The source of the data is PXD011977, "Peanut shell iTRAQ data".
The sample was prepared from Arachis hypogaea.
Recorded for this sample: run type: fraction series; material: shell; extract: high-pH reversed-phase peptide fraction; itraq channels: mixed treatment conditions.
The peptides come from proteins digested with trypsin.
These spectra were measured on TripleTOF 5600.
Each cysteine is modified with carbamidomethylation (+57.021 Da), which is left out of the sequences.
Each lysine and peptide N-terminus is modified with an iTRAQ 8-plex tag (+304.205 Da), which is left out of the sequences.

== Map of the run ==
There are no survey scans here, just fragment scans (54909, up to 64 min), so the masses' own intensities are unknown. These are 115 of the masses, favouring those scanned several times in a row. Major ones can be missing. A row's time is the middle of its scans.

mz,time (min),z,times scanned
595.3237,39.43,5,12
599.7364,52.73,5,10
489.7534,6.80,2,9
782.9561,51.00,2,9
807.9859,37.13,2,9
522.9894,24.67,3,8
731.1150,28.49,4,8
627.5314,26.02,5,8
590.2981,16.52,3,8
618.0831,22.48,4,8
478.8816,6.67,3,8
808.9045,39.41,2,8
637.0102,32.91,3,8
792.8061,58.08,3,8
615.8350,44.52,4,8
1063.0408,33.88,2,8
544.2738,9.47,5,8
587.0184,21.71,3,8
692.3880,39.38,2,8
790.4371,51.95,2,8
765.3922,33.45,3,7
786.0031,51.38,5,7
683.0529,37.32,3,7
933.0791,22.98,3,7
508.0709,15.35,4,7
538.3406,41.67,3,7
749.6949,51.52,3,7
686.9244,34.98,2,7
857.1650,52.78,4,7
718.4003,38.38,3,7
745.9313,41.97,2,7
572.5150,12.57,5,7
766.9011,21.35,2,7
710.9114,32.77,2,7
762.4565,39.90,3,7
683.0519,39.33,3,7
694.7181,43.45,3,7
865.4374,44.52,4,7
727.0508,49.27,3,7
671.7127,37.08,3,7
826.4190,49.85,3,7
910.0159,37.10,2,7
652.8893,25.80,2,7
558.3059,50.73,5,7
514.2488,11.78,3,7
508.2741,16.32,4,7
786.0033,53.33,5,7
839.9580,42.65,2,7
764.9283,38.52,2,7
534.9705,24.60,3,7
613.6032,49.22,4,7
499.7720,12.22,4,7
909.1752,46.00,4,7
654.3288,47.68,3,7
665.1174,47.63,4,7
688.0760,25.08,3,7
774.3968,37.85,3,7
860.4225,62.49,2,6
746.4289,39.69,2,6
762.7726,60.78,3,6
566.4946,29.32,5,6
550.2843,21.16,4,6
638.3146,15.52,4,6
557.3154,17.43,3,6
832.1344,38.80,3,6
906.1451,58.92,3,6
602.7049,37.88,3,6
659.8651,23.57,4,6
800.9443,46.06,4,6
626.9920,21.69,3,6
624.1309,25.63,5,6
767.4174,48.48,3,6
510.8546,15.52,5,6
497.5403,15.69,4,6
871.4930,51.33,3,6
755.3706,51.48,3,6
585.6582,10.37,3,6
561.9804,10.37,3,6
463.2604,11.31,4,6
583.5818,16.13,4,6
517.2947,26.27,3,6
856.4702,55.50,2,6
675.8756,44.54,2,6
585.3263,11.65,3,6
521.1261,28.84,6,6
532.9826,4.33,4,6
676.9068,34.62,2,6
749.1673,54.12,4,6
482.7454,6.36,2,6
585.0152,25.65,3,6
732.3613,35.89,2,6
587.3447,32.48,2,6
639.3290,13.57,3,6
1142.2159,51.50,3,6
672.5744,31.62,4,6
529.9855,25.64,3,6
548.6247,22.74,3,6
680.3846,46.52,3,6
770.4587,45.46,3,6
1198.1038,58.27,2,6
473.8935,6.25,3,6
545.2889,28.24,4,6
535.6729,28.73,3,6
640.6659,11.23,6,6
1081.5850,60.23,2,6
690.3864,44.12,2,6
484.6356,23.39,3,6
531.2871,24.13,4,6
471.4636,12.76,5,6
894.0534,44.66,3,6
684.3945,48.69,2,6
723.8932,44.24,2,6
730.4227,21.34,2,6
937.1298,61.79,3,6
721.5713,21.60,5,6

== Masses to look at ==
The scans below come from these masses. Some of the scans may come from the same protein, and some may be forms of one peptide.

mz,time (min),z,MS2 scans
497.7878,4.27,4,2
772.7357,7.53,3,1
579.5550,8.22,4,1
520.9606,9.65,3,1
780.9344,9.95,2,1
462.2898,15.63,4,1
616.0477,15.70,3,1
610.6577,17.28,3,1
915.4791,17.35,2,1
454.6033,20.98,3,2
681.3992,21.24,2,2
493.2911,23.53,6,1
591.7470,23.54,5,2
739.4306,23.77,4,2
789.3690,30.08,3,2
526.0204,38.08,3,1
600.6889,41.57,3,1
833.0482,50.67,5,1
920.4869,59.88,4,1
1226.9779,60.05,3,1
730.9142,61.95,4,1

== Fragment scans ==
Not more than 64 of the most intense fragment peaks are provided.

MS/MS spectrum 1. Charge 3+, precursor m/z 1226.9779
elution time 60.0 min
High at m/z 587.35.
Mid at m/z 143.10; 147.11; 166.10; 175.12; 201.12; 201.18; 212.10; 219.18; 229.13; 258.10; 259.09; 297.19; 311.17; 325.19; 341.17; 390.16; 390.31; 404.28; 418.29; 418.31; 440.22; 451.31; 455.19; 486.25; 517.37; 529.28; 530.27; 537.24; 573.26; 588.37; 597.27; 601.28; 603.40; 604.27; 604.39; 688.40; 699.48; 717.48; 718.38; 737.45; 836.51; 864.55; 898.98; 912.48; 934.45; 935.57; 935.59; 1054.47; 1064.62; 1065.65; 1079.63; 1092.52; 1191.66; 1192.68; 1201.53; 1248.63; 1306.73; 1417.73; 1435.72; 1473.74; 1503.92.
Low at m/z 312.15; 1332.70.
Peak annotations:
m/z 175.12: y(1)
m/z 212.10: PGG internal
m/z 311.17: VPGG internal
m/z 325.19: AVPG internal
m/z 390.31: a(1)
m/z 418.29: b(1)
m/z 517.37: b(2)
m/z 587.35: y(5)
m/z 604.39: b(3)
m/z 699.48: b(4)-H2O
m/z 717.48: b(4)
m/z 864.55: b(5)
m/z 934.45: y(8)
m/z 935.59: b(6)
m/z 1064.62: b(7)
m/z 1092.52: y(10)
m/z 1192.68: b(8)
m/z 1248.63: y(12)
m/z 1306.73: b(9)
Hits:
* IVSLFAEQNELQFAVPGGLIGVGTTMDPTLTR (prob. 0.90)
Source protein: protein-synthesizing GTPase (Ahy_A05g025646, A0A445D960)

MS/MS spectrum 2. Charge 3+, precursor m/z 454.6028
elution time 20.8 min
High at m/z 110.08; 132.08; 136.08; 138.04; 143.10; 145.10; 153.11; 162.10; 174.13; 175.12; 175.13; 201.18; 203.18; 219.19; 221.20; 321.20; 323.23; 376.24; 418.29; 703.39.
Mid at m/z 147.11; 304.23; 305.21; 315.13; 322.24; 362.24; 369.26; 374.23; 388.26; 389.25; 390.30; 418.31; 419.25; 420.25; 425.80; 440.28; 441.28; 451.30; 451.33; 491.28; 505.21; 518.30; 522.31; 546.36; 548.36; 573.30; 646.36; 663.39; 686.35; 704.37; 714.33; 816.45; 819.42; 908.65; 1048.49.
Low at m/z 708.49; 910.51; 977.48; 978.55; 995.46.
Peak annotations:
m/z 175.12: y(1)
m/z 389.25: y(3)
m/z 390.30: a(1)
m/z 418.31: b(1)
m/z 518.30: y(4)
m/z 546.36: b(2)
m/z 646.36: y(5)
m/z 686.35: y(6)-NH3
m/z 703.39: y(6)
m/z 816.45: y(7)
Hits:
* LQIGQELTR (prob. 0.90)
Source protein: Uncharacterized protein (Ahy_A06g028190, A0A445CQH5)

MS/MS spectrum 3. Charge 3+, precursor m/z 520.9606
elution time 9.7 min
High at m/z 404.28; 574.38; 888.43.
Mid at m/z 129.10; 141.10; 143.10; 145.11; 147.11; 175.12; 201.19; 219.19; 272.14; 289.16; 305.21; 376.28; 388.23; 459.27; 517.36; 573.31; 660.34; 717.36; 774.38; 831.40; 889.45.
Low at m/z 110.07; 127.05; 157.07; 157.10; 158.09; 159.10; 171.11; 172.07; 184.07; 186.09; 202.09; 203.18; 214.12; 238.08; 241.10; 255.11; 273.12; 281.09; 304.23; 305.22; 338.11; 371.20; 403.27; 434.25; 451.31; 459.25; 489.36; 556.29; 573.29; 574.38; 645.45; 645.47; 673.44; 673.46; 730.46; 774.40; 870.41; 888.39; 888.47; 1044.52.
Peak annotations:
m/z 158.09: y(1)-NH3
m/z 172.07: GGG internal
m/z 175.12: y(1)
m/z 186.09: NA internal
m/z 255.11: SNA-H2O internal
m/z 272.14: y(2)-NH3
m/z 273.12: SNA internal
m/z 289.16: y(2)
m/z 371.20: y(3)-NH3
m/z 376.28: a(1)
m/z 388.23: y(3)
m/z 404.28: b(1)
m/z 459.27: y(4)
m/z 489.36: a(2)
m/z 517.36: b(2)
m/z 556.29: y(5)-NH3
m/z 573.31: y(5)
m/z 574.38: b(3)
m/z 660.34: y(6)
m/z 673.46: b(4)
m/z 717.36: y(7)
m/z 730.46: b(5)
m/z 774.38: y(8)
m/z 831.40: y(9)
m/z 870.41: y(10)-H2O
m/z 888.43: y(10)
m/z 1044.52: y(12)
Hits:
* VIGVGGGGSNAVNR (prob. 0.99)
Source protein: Uncharacterized protein (Ahy_A06g028190, A0A445CQH5)

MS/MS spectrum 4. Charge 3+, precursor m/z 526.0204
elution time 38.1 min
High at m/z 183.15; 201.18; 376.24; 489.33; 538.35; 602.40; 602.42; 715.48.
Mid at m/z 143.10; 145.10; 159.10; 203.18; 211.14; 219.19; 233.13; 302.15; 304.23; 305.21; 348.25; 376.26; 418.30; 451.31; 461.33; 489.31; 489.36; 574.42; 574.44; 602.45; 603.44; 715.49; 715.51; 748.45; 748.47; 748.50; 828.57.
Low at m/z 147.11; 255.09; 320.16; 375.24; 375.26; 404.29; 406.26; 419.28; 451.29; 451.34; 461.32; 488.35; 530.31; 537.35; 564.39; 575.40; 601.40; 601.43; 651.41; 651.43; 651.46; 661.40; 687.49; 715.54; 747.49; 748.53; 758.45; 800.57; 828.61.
Peak annotations:
m/z 211.14: IP internal
m/z 305.21: cleaved tag
m/z 348.25: a(1)
m/z 376.24: b(1)
m/z 451.31: y(1)
m/z 461.33: a(2)
m/z 489.33: b(2)
m/z 538.35: y(2)
m/z 574.42: a(3)
m/z 602.42: b(3)
m/z 651.43: y(3)
m/z 715.51: b(4)
m/z 748.47: y(4)
m/z 828.57: b(5)
Hits:
* ALLLIPISK (prob. 0.99)
Source protein: Alpha-dioxygenase (Ahy_B05g075940, A0A444Z2M2)

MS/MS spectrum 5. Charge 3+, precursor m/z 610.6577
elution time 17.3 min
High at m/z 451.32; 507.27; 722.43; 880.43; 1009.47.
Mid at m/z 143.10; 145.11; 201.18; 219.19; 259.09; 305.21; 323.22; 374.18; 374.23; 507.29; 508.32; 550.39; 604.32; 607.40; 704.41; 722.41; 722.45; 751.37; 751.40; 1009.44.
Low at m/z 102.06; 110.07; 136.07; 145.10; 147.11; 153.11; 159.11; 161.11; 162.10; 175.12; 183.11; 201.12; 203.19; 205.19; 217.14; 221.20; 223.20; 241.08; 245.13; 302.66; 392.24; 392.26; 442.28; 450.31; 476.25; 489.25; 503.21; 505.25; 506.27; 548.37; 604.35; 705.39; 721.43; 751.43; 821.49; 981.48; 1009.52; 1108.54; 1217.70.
Peak annotations:
m/z 305.21: cleaved tag
m/z 392.24: b(1)
m/z 451.32: y(1)
m/z 489.25: b(2)-H2O
m/z 503.21: PFEE internal
m/z 507.27: b(2)
m/z 550.39: y(2)
m/z 604.32: b(3)
m/z 607.40: y(3)
m/z 705.39: y(4)-NH3
m/z 722.43: y(4)
m/z 751.40: b(4)
m/z 821.49: y(5)
m/z 880.43: b(5)
m/z 981.48: a(6)
m/z 1009.47: b(6)
m/z 1108.54: b(7)
Hits:
* SDPFEEVN[Deamidated]GVK (prob. 0.99)
Source protein: Phospho-2-dehydro-3-deoxyheptonate aldolase (Ahy_B10g101915, A0A444X0M0)

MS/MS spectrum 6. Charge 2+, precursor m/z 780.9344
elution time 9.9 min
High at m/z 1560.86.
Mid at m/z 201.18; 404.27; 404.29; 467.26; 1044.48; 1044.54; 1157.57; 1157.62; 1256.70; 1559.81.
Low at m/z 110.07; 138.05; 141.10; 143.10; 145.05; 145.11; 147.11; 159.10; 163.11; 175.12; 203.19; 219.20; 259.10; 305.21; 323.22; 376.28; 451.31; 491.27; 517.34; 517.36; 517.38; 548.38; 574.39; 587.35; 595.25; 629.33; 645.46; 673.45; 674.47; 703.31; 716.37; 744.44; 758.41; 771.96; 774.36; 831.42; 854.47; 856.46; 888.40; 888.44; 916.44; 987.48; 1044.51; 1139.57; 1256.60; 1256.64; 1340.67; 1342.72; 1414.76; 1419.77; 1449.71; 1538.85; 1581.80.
The same neutral mass as scan 3, at another charge and at about the same time. The peaks in common include scan 3's b(1), b(2), b(3), b(4), y(1), y(9), y(10) and y(12).
Peak annotations:
m/z 175.12: y(1)
m/z 404.27: b(1)
m/z 517.36: b(2)
m/z 574.39: b(3)
m/z 673.45: b(4)
m/z 831.42: y(9)
m/z 888.44: y(10)
m/z 987.48: y(11)
m/z 1044.51: y(12)
m/z 1139.57: y(13)-H2O
m/z 1157.62: y(13)
Hits:
* VIGVGGGGSNAVNR (prob. 0.90)
Source protein: Uncharacterized protein (Ahy_A06g028190, A0A445CQH5)

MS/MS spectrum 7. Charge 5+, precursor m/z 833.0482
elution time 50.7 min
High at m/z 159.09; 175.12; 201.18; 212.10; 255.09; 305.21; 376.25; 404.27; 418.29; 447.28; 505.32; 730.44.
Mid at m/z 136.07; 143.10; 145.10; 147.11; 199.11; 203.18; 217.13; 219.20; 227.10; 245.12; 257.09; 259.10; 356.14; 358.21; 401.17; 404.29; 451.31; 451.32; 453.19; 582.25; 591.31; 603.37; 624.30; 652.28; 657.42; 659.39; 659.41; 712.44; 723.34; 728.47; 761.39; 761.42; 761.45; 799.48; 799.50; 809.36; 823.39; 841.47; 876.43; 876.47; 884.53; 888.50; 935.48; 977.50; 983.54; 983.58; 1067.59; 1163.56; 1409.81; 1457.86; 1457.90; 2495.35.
Peak annotations:
m/z 305.21: cleaved tag
m/z 358.21: PFL internal
m/z 376.25: b(1)
m/z 447.28: b(2)
m/z 451.32: y(1)
m/z 591.31: y(7)^2
m/z 657.42: b(4)
m/z 712.44: y(3)
m/z 728.47: b(5)
m/z 730.44: APEK internal
m/z 761.39: y(10)-NH3^2
m/z 799.50: b(6)
m/z 841.47: y(4)
m/z 1067.59: b(15)-H2O^2
m/z 1457.90: b(9)
Hits:
* AAPIAAPEKPPEEELNPFLIFPNPEENFK (prob. 0.90)
Source protein: glutamine--tRNA ligase (Ahy_B09g099860, A0A444XUY1)

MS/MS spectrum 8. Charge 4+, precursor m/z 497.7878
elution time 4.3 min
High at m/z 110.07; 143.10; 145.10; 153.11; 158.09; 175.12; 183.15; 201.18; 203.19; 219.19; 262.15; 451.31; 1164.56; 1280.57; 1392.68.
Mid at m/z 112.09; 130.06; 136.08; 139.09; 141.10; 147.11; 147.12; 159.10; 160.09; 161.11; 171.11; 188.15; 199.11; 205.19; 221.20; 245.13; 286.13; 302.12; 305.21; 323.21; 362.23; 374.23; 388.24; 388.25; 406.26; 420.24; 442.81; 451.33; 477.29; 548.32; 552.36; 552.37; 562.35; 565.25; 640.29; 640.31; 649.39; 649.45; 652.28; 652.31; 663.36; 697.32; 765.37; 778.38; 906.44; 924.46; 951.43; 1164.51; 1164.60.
Peak annotations:
m/z 305.21: cleaved tag
m/z 406.26: b(1)
m/z 451.31: y(1)
m/z 477.29: b(2)
m/z 552.37: y(2)
m/z 663.36: b(4)
m/z 778.38: b(5)
Hits:
* TAADDEKPTK (prob. 0.90)
Source protein: glutamine--tRNA ligase (Ahy_B09g099860, A0A444XUY1)

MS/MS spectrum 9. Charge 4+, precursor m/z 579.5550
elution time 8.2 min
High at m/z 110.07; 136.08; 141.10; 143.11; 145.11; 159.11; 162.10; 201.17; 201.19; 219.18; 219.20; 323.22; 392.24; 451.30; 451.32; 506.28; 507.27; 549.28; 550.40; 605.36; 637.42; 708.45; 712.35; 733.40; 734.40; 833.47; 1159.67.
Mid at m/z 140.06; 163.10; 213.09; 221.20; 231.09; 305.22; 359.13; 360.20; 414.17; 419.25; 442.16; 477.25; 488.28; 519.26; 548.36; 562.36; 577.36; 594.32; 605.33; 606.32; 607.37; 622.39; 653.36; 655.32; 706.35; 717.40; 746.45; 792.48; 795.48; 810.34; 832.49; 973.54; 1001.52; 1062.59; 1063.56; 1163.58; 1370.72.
Peak annotations:
m/z 392.24: b(1)
m/z 451.32: y(1)
m/z 488.28: b(2)-H2O
m/z 506.28: b(2)
m/z 550.40: y(2)
m/z 577.36: a(3)
m/z 605.36: b(3)
m/z 637.42: y(3)
m/z 708.45: y(4)
m/z 733.40: b(4)
m/z 795.48: y(5)
m/z 832.49: b(5)
m/z 1062.59: b(7)
Hits:
* SNVQVTETNNESASVK (prob. 0.99)
Source protein: Bet v I/Major latex protein domain-containing protein (Ahy_B07g088131, A0A444YDU9)

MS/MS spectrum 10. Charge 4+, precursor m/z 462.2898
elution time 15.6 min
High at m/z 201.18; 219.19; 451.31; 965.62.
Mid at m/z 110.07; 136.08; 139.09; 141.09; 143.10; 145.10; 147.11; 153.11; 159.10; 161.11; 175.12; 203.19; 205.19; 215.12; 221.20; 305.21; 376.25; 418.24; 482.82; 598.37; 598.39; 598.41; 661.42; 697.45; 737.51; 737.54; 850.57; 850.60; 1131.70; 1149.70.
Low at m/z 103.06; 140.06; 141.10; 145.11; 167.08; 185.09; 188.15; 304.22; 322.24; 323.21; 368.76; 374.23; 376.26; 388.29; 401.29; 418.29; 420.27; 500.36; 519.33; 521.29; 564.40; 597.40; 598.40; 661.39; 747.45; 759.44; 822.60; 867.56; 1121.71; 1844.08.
Peak annotations:
m/z 305.21: cleaved tag
m/z 451.31: y(1)
m/z 598.39: y(2)
m/z 697.45: y(3)
m/z 737.51: b(1)
m/z 822.60: a(2)
m/z 850.60: b(2)
m/z 965.62: b(3)
m/z 1121.71: a(5)
m/z 1131.70: b(5)-H2O
m/z 1149.70: b(5)
Hits:
* KLDPSVFK (prob. 0.99)
Source protein: PheRS DNA binding domain-containing protein (Ahy_B03g068108, A0A445A8P6)

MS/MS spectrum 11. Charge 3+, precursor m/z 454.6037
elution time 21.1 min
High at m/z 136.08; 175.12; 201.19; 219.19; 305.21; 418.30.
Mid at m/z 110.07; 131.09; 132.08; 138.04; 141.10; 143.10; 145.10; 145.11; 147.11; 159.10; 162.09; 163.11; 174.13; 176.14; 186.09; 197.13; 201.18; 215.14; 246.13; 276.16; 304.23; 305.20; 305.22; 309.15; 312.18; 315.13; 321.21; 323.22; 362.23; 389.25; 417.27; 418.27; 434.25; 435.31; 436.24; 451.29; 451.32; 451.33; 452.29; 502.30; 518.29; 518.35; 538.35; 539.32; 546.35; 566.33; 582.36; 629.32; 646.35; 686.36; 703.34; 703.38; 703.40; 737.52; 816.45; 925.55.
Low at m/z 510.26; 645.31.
Same precursor as scan 2 and at about the same time. Shared peaks include that scan's b(1), b(2), y(3), y(4), y(5), y(6) and y(7).
Peak annotations:
m/z 276.16: y(2)
m/z 315.13: GQE internal
m/z 389.25: y(3)
m/z 418.30: b(1)
m/z 518.29: y(4)
m/z 546.35: b(2)
m/z 629.32: y(5)-NH3
m/z 646.35: y(5)
m/z 686.36: y(6)-NH3
m/z 703.38: y(6)
m/z 816.45: y(7)
Hits:
* LQIGQELTR (prob. 0.99)
Source protein: Uncharacterized protein (Ahy_A06g028190, A0A445CQH5)

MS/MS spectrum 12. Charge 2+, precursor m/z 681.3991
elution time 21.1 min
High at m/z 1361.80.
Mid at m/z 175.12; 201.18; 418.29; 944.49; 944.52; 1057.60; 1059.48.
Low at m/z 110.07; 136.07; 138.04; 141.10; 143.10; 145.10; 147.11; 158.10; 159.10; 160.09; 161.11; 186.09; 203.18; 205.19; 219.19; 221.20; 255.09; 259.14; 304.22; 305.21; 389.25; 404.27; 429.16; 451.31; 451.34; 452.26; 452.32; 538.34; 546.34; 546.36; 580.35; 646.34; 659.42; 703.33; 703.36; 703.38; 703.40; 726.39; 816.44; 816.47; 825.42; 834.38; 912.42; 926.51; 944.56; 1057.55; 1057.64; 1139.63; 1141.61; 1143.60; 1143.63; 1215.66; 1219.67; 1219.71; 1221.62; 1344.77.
The same neutral mass as scan 2, in a different charge state and at about the same time. The peaks in common include scan 2's b(2), y(1), y(3), y(6) and y(7).
Peak annotations:
m/z 158.10: y(1)-NH3
m/z 175.12: y(1)
m/z 259.14: y(2)-NH3
m/z 389.25: y(3)
m/z 418.29: b(1)
m/z 546.36: b(2)
m/z 646.34: y(5)
m/z 703.38: y(6)
m/z 816.47: y(7)
m/z 926.51: y(8)-H2O
m/z 944.52: y(8)
Hits:
* LQIGQELTR (prob. 0.99)
Source protein: Uncharacterized protein (Ahy_A06g028190, A0A445CQH5)

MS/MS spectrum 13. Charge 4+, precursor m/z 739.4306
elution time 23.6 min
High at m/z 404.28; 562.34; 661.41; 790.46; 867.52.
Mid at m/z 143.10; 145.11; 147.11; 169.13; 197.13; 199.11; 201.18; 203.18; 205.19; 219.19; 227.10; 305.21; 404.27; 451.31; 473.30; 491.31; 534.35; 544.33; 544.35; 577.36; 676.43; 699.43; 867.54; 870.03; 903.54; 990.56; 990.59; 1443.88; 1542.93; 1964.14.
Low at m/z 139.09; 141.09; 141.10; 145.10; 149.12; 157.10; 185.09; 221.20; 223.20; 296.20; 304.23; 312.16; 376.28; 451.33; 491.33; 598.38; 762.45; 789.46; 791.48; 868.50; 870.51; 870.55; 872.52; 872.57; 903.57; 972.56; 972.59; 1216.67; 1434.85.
Peak annotations:
m/z 197.13: PV internal
m/z 227.10: PE internal
m/z 305.21: cleaved tag
m/z 376.28: a(1)
m/z 404.28: b(1)
m/z 451.31: y(1)
m/z 473.30: b(2)-H2O
m/z 491.31: b(2)
m/z 534.35: a(3)
m/z 544.33: b(3)-H2O
m/z 562.34: b(3)
m/z 577.36: SGK internal
m/z 598.38: y(2)
m/z 661.41: b(4)
m/z 676.43: VSGK internal
m/z 699.43: y(3)
m/z 790.46: b(5)
m/z 867.52: y(5)
m/z 870.03: y(11)^2
m/z 903.54: b(6)
m/z 972.56: b(7)-H2O
m/z 990.59: b(7)
m/z 1216.67: b(9)
m/z 1443.88: y(8)
m/z 1542.93: y(9)
Hits:
* VSAVEISPEPVVSGKPATFK (prob. 0.99)
Source protein: MD-2-related lipid-recognition domain-containing protein (Ahy_B03g067213, A0A445A645)

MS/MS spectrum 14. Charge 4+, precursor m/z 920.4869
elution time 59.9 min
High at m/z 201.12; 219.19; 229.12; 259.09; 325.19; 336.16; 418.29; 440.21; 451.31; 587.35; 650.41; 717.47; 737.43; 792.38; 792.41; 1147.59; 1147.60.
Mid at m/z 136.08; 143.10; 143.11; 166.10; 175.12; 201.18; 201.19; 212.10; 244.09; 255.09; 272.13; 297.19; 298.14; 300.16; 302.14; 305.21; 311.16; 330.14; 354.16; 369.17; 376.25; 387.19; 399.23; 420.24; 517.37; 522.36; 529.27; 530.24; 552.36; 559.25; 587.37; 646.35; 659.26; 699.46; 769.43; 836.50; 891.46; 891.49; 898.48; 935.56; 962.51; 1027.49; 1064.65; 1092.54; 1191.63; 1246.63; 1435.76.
Same neutral mass as scan 1, in a different charge state and at about the same time. Recurring here: that scan's b(1), b(2), b(4), y(5) and y(10).
Peak annotations:
m/z 305.21: cleaved tag
m/z 418.29: b(1)
m/z 517.37: b(2)
m/z 587.35: y(5)
m/z 699.46: b(4)-H2O
m/z 717.47: b(4)
m/z 1064.65: b(7)
m/z 1092.54: y(10)
m/z 1191.63: y(11)
m/z 1435.76: b(10)
Hits:
* IVSLFAEQNELQFAVPGGLIGVGTTMDPTLTR (prob. 0.90)
Source protein: protein-synthesizing GTPase (Ahy_A05g025646, A0A445D960)

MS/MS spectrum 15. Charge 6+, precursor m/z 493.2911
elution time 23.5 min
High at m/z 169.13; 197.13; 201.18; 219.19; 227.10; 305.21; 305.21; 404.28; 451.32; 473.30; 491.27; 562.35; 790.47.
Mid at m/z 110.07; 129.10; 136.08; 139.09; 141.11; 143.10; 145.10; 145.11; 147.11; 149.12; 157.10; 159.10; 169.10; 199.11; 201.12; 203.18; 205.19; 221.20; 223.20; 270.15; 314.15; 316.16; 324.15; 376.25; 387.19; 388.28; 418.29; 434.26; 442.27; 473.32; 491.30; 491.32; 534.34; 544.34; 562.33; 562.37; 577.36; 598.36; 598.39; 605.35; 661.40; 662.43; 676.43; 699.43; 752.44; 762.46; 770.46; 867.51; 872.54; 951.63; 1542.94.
Same neutral mass as scan 13, in a different charge state and at about the same time. Recurring here: scan 13's b(1), b(2), b(3), b(5), y(1), y(2), y(3) and y(9).
Peak annotations:
m/z 270.15: PAT internal
m/z 305.21: cleaved tag
m/z 324.15: PEP internal
m/z 404.28: b(1)
m/z 434.26: y(5)^2
m/z 451.32: y(1)
m/z 473.30: b(2)-H2O
m/z 491.32: b(2)
m/z 544.34: b(3)-H2O
m/z 562.35: b(3)
m/z 577.36: SGK internal
m/z 598.39: y(2)
m/z 676.43: VSGK internal
m/z 699.43: y(3)
m/z 762.46: a(5)
m/z 770.46: y(4)
m/z 790.47: b(5)
m/z 872.54: PVVSGK internal
m/z 1542.94: y(9)
Hits:
* VSAVEISPEPVVSGKPATFK (prob. 0.99)
Source protein: MD-2-related lipid-recognition domain-containing protein (Ahy_B03g067213, A0A445A645)

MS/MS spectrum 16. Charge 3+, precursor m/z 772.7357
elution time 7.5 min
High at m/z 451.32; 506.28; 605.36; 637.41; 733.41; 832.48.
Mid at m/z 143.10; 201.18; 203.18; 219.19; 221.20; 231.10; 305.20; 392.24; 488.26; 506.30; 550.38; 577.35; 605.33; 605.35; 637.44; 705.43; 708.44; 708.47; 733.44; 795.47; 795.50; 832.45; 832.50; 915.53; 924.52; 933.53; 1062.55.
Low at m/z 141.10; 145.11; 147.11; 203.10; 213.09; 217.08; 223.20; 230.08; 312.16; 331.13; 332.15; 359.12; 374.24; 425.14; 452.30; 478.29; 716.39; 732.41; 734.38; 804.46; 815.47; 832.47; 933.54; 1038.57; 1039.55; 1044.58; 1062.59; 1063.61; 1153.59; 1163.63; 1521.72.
Compared with scan 9, this peptide measures about 0.99 Da heavier. Shared peaks include that scan's b(3), b(4), b(5), b(7), y(1), y(2), y(3) and y(4).
Peak annotations:
m/z 217.08: TN[Deamidated] internal
m/z 230.08: N[Deamidated]N internal
m/z 359.12: N[Deamidated]NE internal
m/z 392.24: b(1)
m/z 451.32: y(1)
m/z 478.29: a(2)
m/z 506.28: b(2)
m/z 550.38: y(2)
m/z 577.35: a(3)
m/z 605.36: b(3)
m/z 637.41: y(3)
m/z 708.47: y(4)
m/z 716.39: b(4)-NH3
m/z 733.41: b(4)
m/z 795.50: y(5)
m/z 832.48: b(5)
m/z 915.53: b(6)-H2O
m/z 924.52: y(6)
m/z 933.53: b(6)
m/z 1038.57: y(7)
m/z 1044.58: b(7)-H2O
m/z 1062.59: b(7)
m/z 1153.59: y(8)
m/z 1163.63: b(8)
m/z 1521.72: b(11)
Hits:
* SNVQVTETN[Deamidated]NESASVK (prob. 0.55)
* SNVQVTETNN[Deamidated]ESASVK (prob. 0.30)
* SNVQVTETNNESASVK with an M+1 precursor (prob. 0.10)
Source protein: Bet v I/Major latex protein domain-containing protein (Ahy_B07g088131, A0A444YDU9)

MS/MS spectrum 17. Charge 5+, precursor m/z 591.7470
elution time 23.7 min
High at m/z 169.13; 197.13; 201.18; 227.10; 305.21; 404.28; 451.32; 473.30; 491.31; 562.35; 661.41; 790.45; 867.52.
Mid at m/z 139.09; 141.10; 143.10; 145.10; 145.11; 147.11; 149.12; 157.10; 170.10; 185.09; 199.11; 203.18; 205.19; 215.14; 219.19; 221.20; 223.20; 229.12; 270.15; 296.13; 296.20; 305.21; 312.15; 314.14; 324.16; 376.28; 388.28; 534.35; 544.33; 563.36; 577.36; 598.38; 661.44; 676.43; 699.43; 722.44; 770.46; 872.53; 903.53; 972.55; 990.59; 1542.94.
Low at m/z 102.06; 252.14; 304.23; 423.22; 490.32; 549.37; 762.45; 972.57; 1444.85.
Same neutral mass as scan 15, in a different charge state and at about the same time. Shared peaks include that scan's b(2), b(3), b(5), y(1), y(2), y(3), y(4) and y(9).
Peak annotations:
m/z 102.06: immonium E
m/z 157.10: SP-CO internal
m/z 169.13: PV-CO internal
m/z 185.09: SP internal
m/z 197.13: PV internal
m/z 199.11: PE-CO internal
m/z 227.10: PE internal
m/z 296.20: PVV internal
m/z 305.21: cleaved tag
m/z 314.14: SPE internal
m/z 376.28: a(1)
m/z 404.28: b(1)
m/z 423.22: PEPV internal
m/z 451.32: y(1)
m/z 473.30: b(2)-H2O
m/z 491.31: b(2)
m/z 534.35: a(3)
m/z 544.33: b(3)-H2O
m/z 562.35: b(3)
m/z 577.36: SGK internal
m/z 598.38: y(2)
m/z 661.41: b(4)
m/z 676.43: VSGK internal
m/z 699.43: y(3)
m/z 722.44: y(8)^2
m/z 770.46: y(4)
m/z 790.45: b(5)
m/z 867.52: y(5)
m/z 903.53: b(6)
m/z 972.57: b(7)-H2O
m/z 990.59: b(7)
m/z 1542.94: y(9)
Hits:
* VSAVEISPEPVVSGKPATFK (prob. 0.99)
Source protein: MD-2-related lipid-recognition domain-containing protein (Ahy_B03g067213, A0A445A645)

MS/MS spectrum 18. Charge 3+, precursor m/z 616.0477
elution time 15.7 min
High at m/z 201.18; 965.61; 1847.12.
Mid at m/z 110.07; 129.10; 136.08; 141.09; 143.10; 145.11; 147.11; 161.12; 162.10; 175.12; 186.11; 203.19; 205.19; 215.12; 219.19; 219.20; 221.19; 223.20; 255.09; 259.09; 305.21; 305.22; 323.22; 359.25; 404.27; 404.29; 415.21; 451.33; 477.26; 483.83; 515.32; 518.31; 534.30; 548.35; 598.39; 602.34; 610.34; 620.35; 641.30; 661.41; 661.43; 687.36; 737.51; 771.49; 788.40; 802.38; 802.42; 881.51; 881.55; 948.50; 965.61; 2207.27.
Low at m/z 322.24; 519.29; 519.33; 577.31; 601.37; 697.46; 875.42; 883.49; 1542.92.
The same neutral mass as scan 10, at another charge and at about the same time. Recurring here: scan 10's b(1), b(3), y(2) and y(3).
Peak annotations:
m/z 451.33: y(1)
m/z 598.39: y(2)
m/z 697.46: y(3)
m/z 737.51: b(1)
m/z 881.55: y(5)
m/z 965.61: b(3)
Hits:
* KLDPSVFK (prob. 0.90)
Source protein: PheRS DNA binding domain-containing protein (Ahy_B03g068108, A0A445A8P6)

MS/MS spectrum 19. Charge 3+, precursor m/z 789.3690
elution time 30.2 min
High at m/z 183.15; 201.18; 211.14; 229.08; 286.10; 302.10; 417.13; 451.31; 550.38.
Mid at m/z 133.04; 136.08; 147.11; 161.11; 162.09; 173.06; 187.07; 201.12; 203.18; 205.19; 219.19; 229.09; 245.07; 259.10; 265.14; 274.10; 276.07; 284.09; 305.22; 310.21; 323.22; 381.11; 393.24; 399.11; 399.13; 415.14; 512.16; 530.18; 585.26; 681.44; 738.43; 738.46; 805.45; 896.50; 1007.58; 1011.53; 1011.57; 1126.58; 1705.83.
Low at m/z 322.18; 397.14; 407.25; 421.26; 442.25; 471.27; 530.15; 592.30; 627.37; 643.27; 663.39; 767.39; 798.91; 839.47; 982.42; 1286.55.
Peak annotations: -
Hits: unknown

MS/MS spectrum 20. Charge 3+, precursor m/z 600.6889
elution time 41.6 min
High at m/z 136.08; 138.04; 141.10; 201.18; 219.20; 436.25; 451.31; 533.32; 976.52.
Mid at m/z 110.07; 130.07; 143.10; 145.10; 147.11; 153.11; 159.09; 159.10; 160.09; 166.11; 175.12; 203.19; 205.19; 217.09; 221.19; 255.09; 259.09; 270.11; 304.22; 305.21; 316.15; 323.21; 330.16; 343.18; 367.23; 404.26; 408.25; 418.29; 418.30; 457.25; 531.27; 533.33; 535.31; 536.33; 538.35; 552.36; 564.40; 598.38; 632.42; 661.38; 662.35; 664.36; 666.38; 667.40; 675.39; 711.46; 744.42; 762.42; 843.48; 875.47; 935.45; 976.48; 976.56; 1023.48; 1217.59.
Peak annotations:
m/z 404.26: y(4)-NH3^2
m/z 418.29: b(1)
m/z 451.31: y(1)
m/z 533.32: b(2)
m/z 564.40: y(2)
m/z 661.38: b(3)
m/z 711.46: y(3)
m/z 744.42: b(4)-H2O
m/z 762.42: b(4)
m/z 843.48: b(5)-H2O
m/z 976.52: b(6)
Hits:
* LDQTVDIFLK (prob. 0.99)
Source protein: Protein kinase domain-containing protein (Ahy_A04g017503, A0A445DB75)

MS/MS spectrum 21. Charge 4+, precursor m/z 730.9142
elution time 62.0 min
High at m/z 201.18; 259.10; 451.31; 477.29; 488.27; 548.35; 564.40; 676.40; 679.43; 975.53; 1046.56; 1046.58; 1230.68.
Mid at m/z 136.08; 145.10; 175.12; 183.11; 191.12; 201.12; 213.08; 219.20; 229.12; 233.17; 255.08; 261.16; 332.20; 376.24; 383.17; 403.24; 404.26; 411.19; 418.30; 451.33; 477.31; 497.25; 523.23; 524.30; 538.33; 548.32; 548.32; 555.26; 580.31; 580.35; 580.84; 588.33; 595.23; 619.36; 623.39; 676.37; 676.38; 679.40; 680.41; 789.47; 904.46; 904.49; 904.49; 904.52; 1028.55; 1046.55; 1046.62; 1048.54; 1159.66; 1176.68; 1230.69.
Peak annotations:
m/z 332.20: LAF internal
m/z 477.31: b(2)
m/z 564.40: y(2)
m/z 588.33: y(8)^2
m/z 676.40: b(4)
m/z 679.43: y(3)
m/z 789.47: b(5)
m/z 904.49: b(6)
m/z 975.53: b(7)
m/z 1028.55: b(8)-H2O
m/z 1046.58: b(8)
m/z 1159.66: b(9)
m/z 1230.69: b(10)
Hits:
* TAAQLDAALAFLAAIGPDNLDLK (prob. 0.99)
Source protein: glutamine--tRNA ligase (Ahy_B09g099860, A0A444XUY1)

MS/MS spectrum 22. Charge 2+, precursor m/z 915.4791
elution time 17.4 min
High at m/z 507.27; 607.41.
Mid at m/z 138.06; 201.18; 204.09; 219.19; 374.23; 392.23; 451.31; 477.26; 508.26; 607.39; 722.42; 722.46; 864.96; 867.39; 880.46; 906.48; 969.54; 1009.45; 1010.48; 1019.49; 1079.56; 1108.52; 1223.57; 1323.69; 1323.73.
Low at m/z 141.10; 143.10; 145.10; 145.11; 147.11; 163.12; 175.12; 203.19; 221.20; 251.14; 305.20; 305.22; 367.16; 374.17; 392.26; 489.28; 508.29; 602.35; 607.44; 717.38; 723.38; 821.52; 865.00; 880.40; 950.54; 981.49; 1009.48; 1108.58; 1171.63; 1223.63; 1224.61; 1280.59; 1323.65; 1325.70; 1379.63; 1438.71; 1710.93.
The same neutral mass as scan 5, in a different charge state and at about the same time. Shared peaks include scan 5's b(2), b(6), y(1), y(3) and y(4).
Peak annotations:
m/z 374.17: PFE internal
m/z 451.31: y(1)
m/z 507.27: b(2)
m/z 607.41: y(3)
m/z 722.42: y(4)
m/z 821.52: y(5)
m/z 906.48: precursor-H2O^2
m/z 950.54: y(6)
m/z 981.49: a(6)
m/z 1009.48: b(6)
m/z 1223.57: b(8)
m/z 1280.59: b(9)
m/z 1323.73: y(9)
Hits:
* SDPFEEVN[Deamidated]GVK (prob. 0.99)
Source protein: Phospho-2-dehydro-3-deoxyheptonate aldolase (Ahy_B10g101915, A0A444X0M0)

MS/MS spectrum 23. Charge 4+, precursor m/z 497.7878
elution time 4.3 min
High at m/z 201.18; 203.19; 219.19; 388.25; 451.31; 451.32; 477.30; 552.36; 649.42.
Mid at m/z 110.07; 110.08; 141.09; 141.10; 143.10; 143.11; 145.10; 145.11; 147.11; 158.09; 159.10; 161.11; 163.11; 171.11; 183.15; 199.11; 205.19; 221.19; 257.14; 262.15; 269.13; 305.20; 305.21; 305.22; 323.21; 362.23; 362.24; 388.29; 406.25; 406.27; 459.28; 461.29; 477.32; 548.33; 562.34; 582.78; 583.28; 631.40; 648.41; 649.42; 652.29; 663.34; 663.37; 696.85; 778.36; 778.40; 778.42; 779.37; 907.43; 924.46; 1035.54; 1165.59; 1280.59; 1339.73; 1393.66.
The same precursor as scan 8 and at about the same time. Recurring here: scan 8's b(1), b(2), b(4), y(1) and y(2).
Peak annotations:
m/z 406.25: b(1)
m/z 451.32: y(1)
m/z 459.28: b(2)-H2O
m/z 477.30: b(2)
m/z 548.33: b(3)
m/z 552.36: y(2)
m/z 631.40: y(3)-H2O
m/z 649.42: y(3)
m/z 663.37: b(4)
m/z 778.40: b(5)
m/z 907.43: b(6)
m/z 1339.73: b(7)
Hits:
* TAADDEKPTK (prob. 0.99)
Source protein: glutamine--tRNA ligase (Ahy_B09g099860, A0A444XUY1)

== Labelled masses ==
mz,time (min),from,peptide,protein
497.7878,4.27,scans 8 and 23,TAADDEKPTK,glutamine--tRNA ligase (A0A444XUY1)
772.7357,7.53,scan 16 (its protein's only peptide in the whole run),SNVQVTETN[Deamidated]NESASVK (modification uncertain),Bet v I/Major latex protein domain-containing protein (A0A444YDU9) (rests on one peptide)
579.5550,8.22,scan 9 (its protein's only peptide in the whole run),SNVQVTETNNESASVK,Bet v I/Major latex protein domain-containing protein (A0A444YDU9) (rests on one peptide)
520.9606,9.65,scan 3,VIGVGGGGSNAVNR,Uncharacterized protein (A0A445CQH5)
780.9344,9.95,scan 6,VIGVGGGGSNAVNR,Uncharacterized protein (A0A445CQH5)
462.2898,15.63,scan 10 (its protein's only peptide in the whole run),KLDPSVFK,PheRS DNA binding domain-containing protein (A0A445A8P6) (rests on one peptide)
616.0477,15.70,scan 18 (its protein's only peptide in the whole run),KLDPSVFK,PheRS DNA binding domain-containing protein (A0A445A8P6) (rests on one peptide)
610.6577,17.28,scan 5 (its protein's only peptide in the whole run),SDPFEEVN[Deamidated]GVK,Phospho-2-dehydro-3-deoxyheptonate aldolase (A0A444X0M0) (rests on one peptide)
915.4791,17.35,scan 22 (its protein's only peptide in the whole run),SDPFEEVN[Deamidated]GVK,Phospho-2-dehydro-3-deoxyheptonate aldolase (A0A444X0M0) (rests on one peptide)
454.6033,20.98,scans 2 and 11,LQIGQELTR,Uncharacterized protein (A0A445CQH5)
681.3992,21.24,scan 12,LQIGQELTR,Uncharacterized protein (A0A445CQH5)
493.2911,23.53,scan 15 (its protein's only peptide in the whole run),VSAVEISPEPVVSGKPATFK,MD-2-related lipid-recognition domain-containing protein (A0A445A645) (rests on one peptide)
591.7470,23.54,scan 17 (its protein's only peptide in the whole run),VSAVEISPEPVVSGKPATFK,MD-2-related lipid-recognition domain-containing protein (A0A445A645) (rests on one peptide)
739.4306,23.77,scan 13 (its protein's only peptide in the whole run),VSAVEISPEPVVSGKPATFK,MD-2-related lipid-recognition domain-containing protein (A0A445A645) (rests on one peptide)
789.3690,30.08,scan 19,unknown,-
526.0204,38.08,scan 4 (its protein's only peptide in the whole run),ALLLIPISK,Alpha-dioxygenase (A0A444Z2M2) (rests on one peptide)
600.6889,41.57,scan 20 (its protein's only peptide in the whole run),LDQTVDIFLK,Protein kinase domain-containing protein (A0A445DB75) (rests on one peptide)
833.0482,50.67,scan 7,AAPIAAPEKPPEEELNPFLIFPNPEENFK,glutamine--tRNA ligase (A0A444XUY1)
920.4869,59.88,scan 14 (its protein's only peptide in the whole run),IVSLFAEQNELQFAVPGGLIGVGTTMDPTLTR,protein-synthesizing GTPase (A0A445D960) (rests on one peptide)
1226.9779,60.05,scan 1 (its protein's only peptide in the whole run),IVSLFAEQNELQFAVPGGLIGVGTTMDPTLTR,protein-synthesizing GTPase (A0A445D960) (rests on one peptide)
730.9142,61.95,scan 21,TAAQLDAALAFLAAIGPDNLDLK,glutamine--tRNA ligase (A0A444XUY1)

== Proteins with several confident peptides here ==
- Scans 2, 3, 6, 11 and 12: 2 peptides of Uncharacterized protein (Ahy_A06g028190, A0A445CQH5). These scans cover residues 122-135 and 167-175 of its 477 residues.
- Scans 7, 8, 21 and 23: 3 peptides of glutamine--tRNA ligase (Ahy_B09g099860, A0A444XUY1). These scans cover residues 90-112, 188-197 and 210-238 of its 794 residues.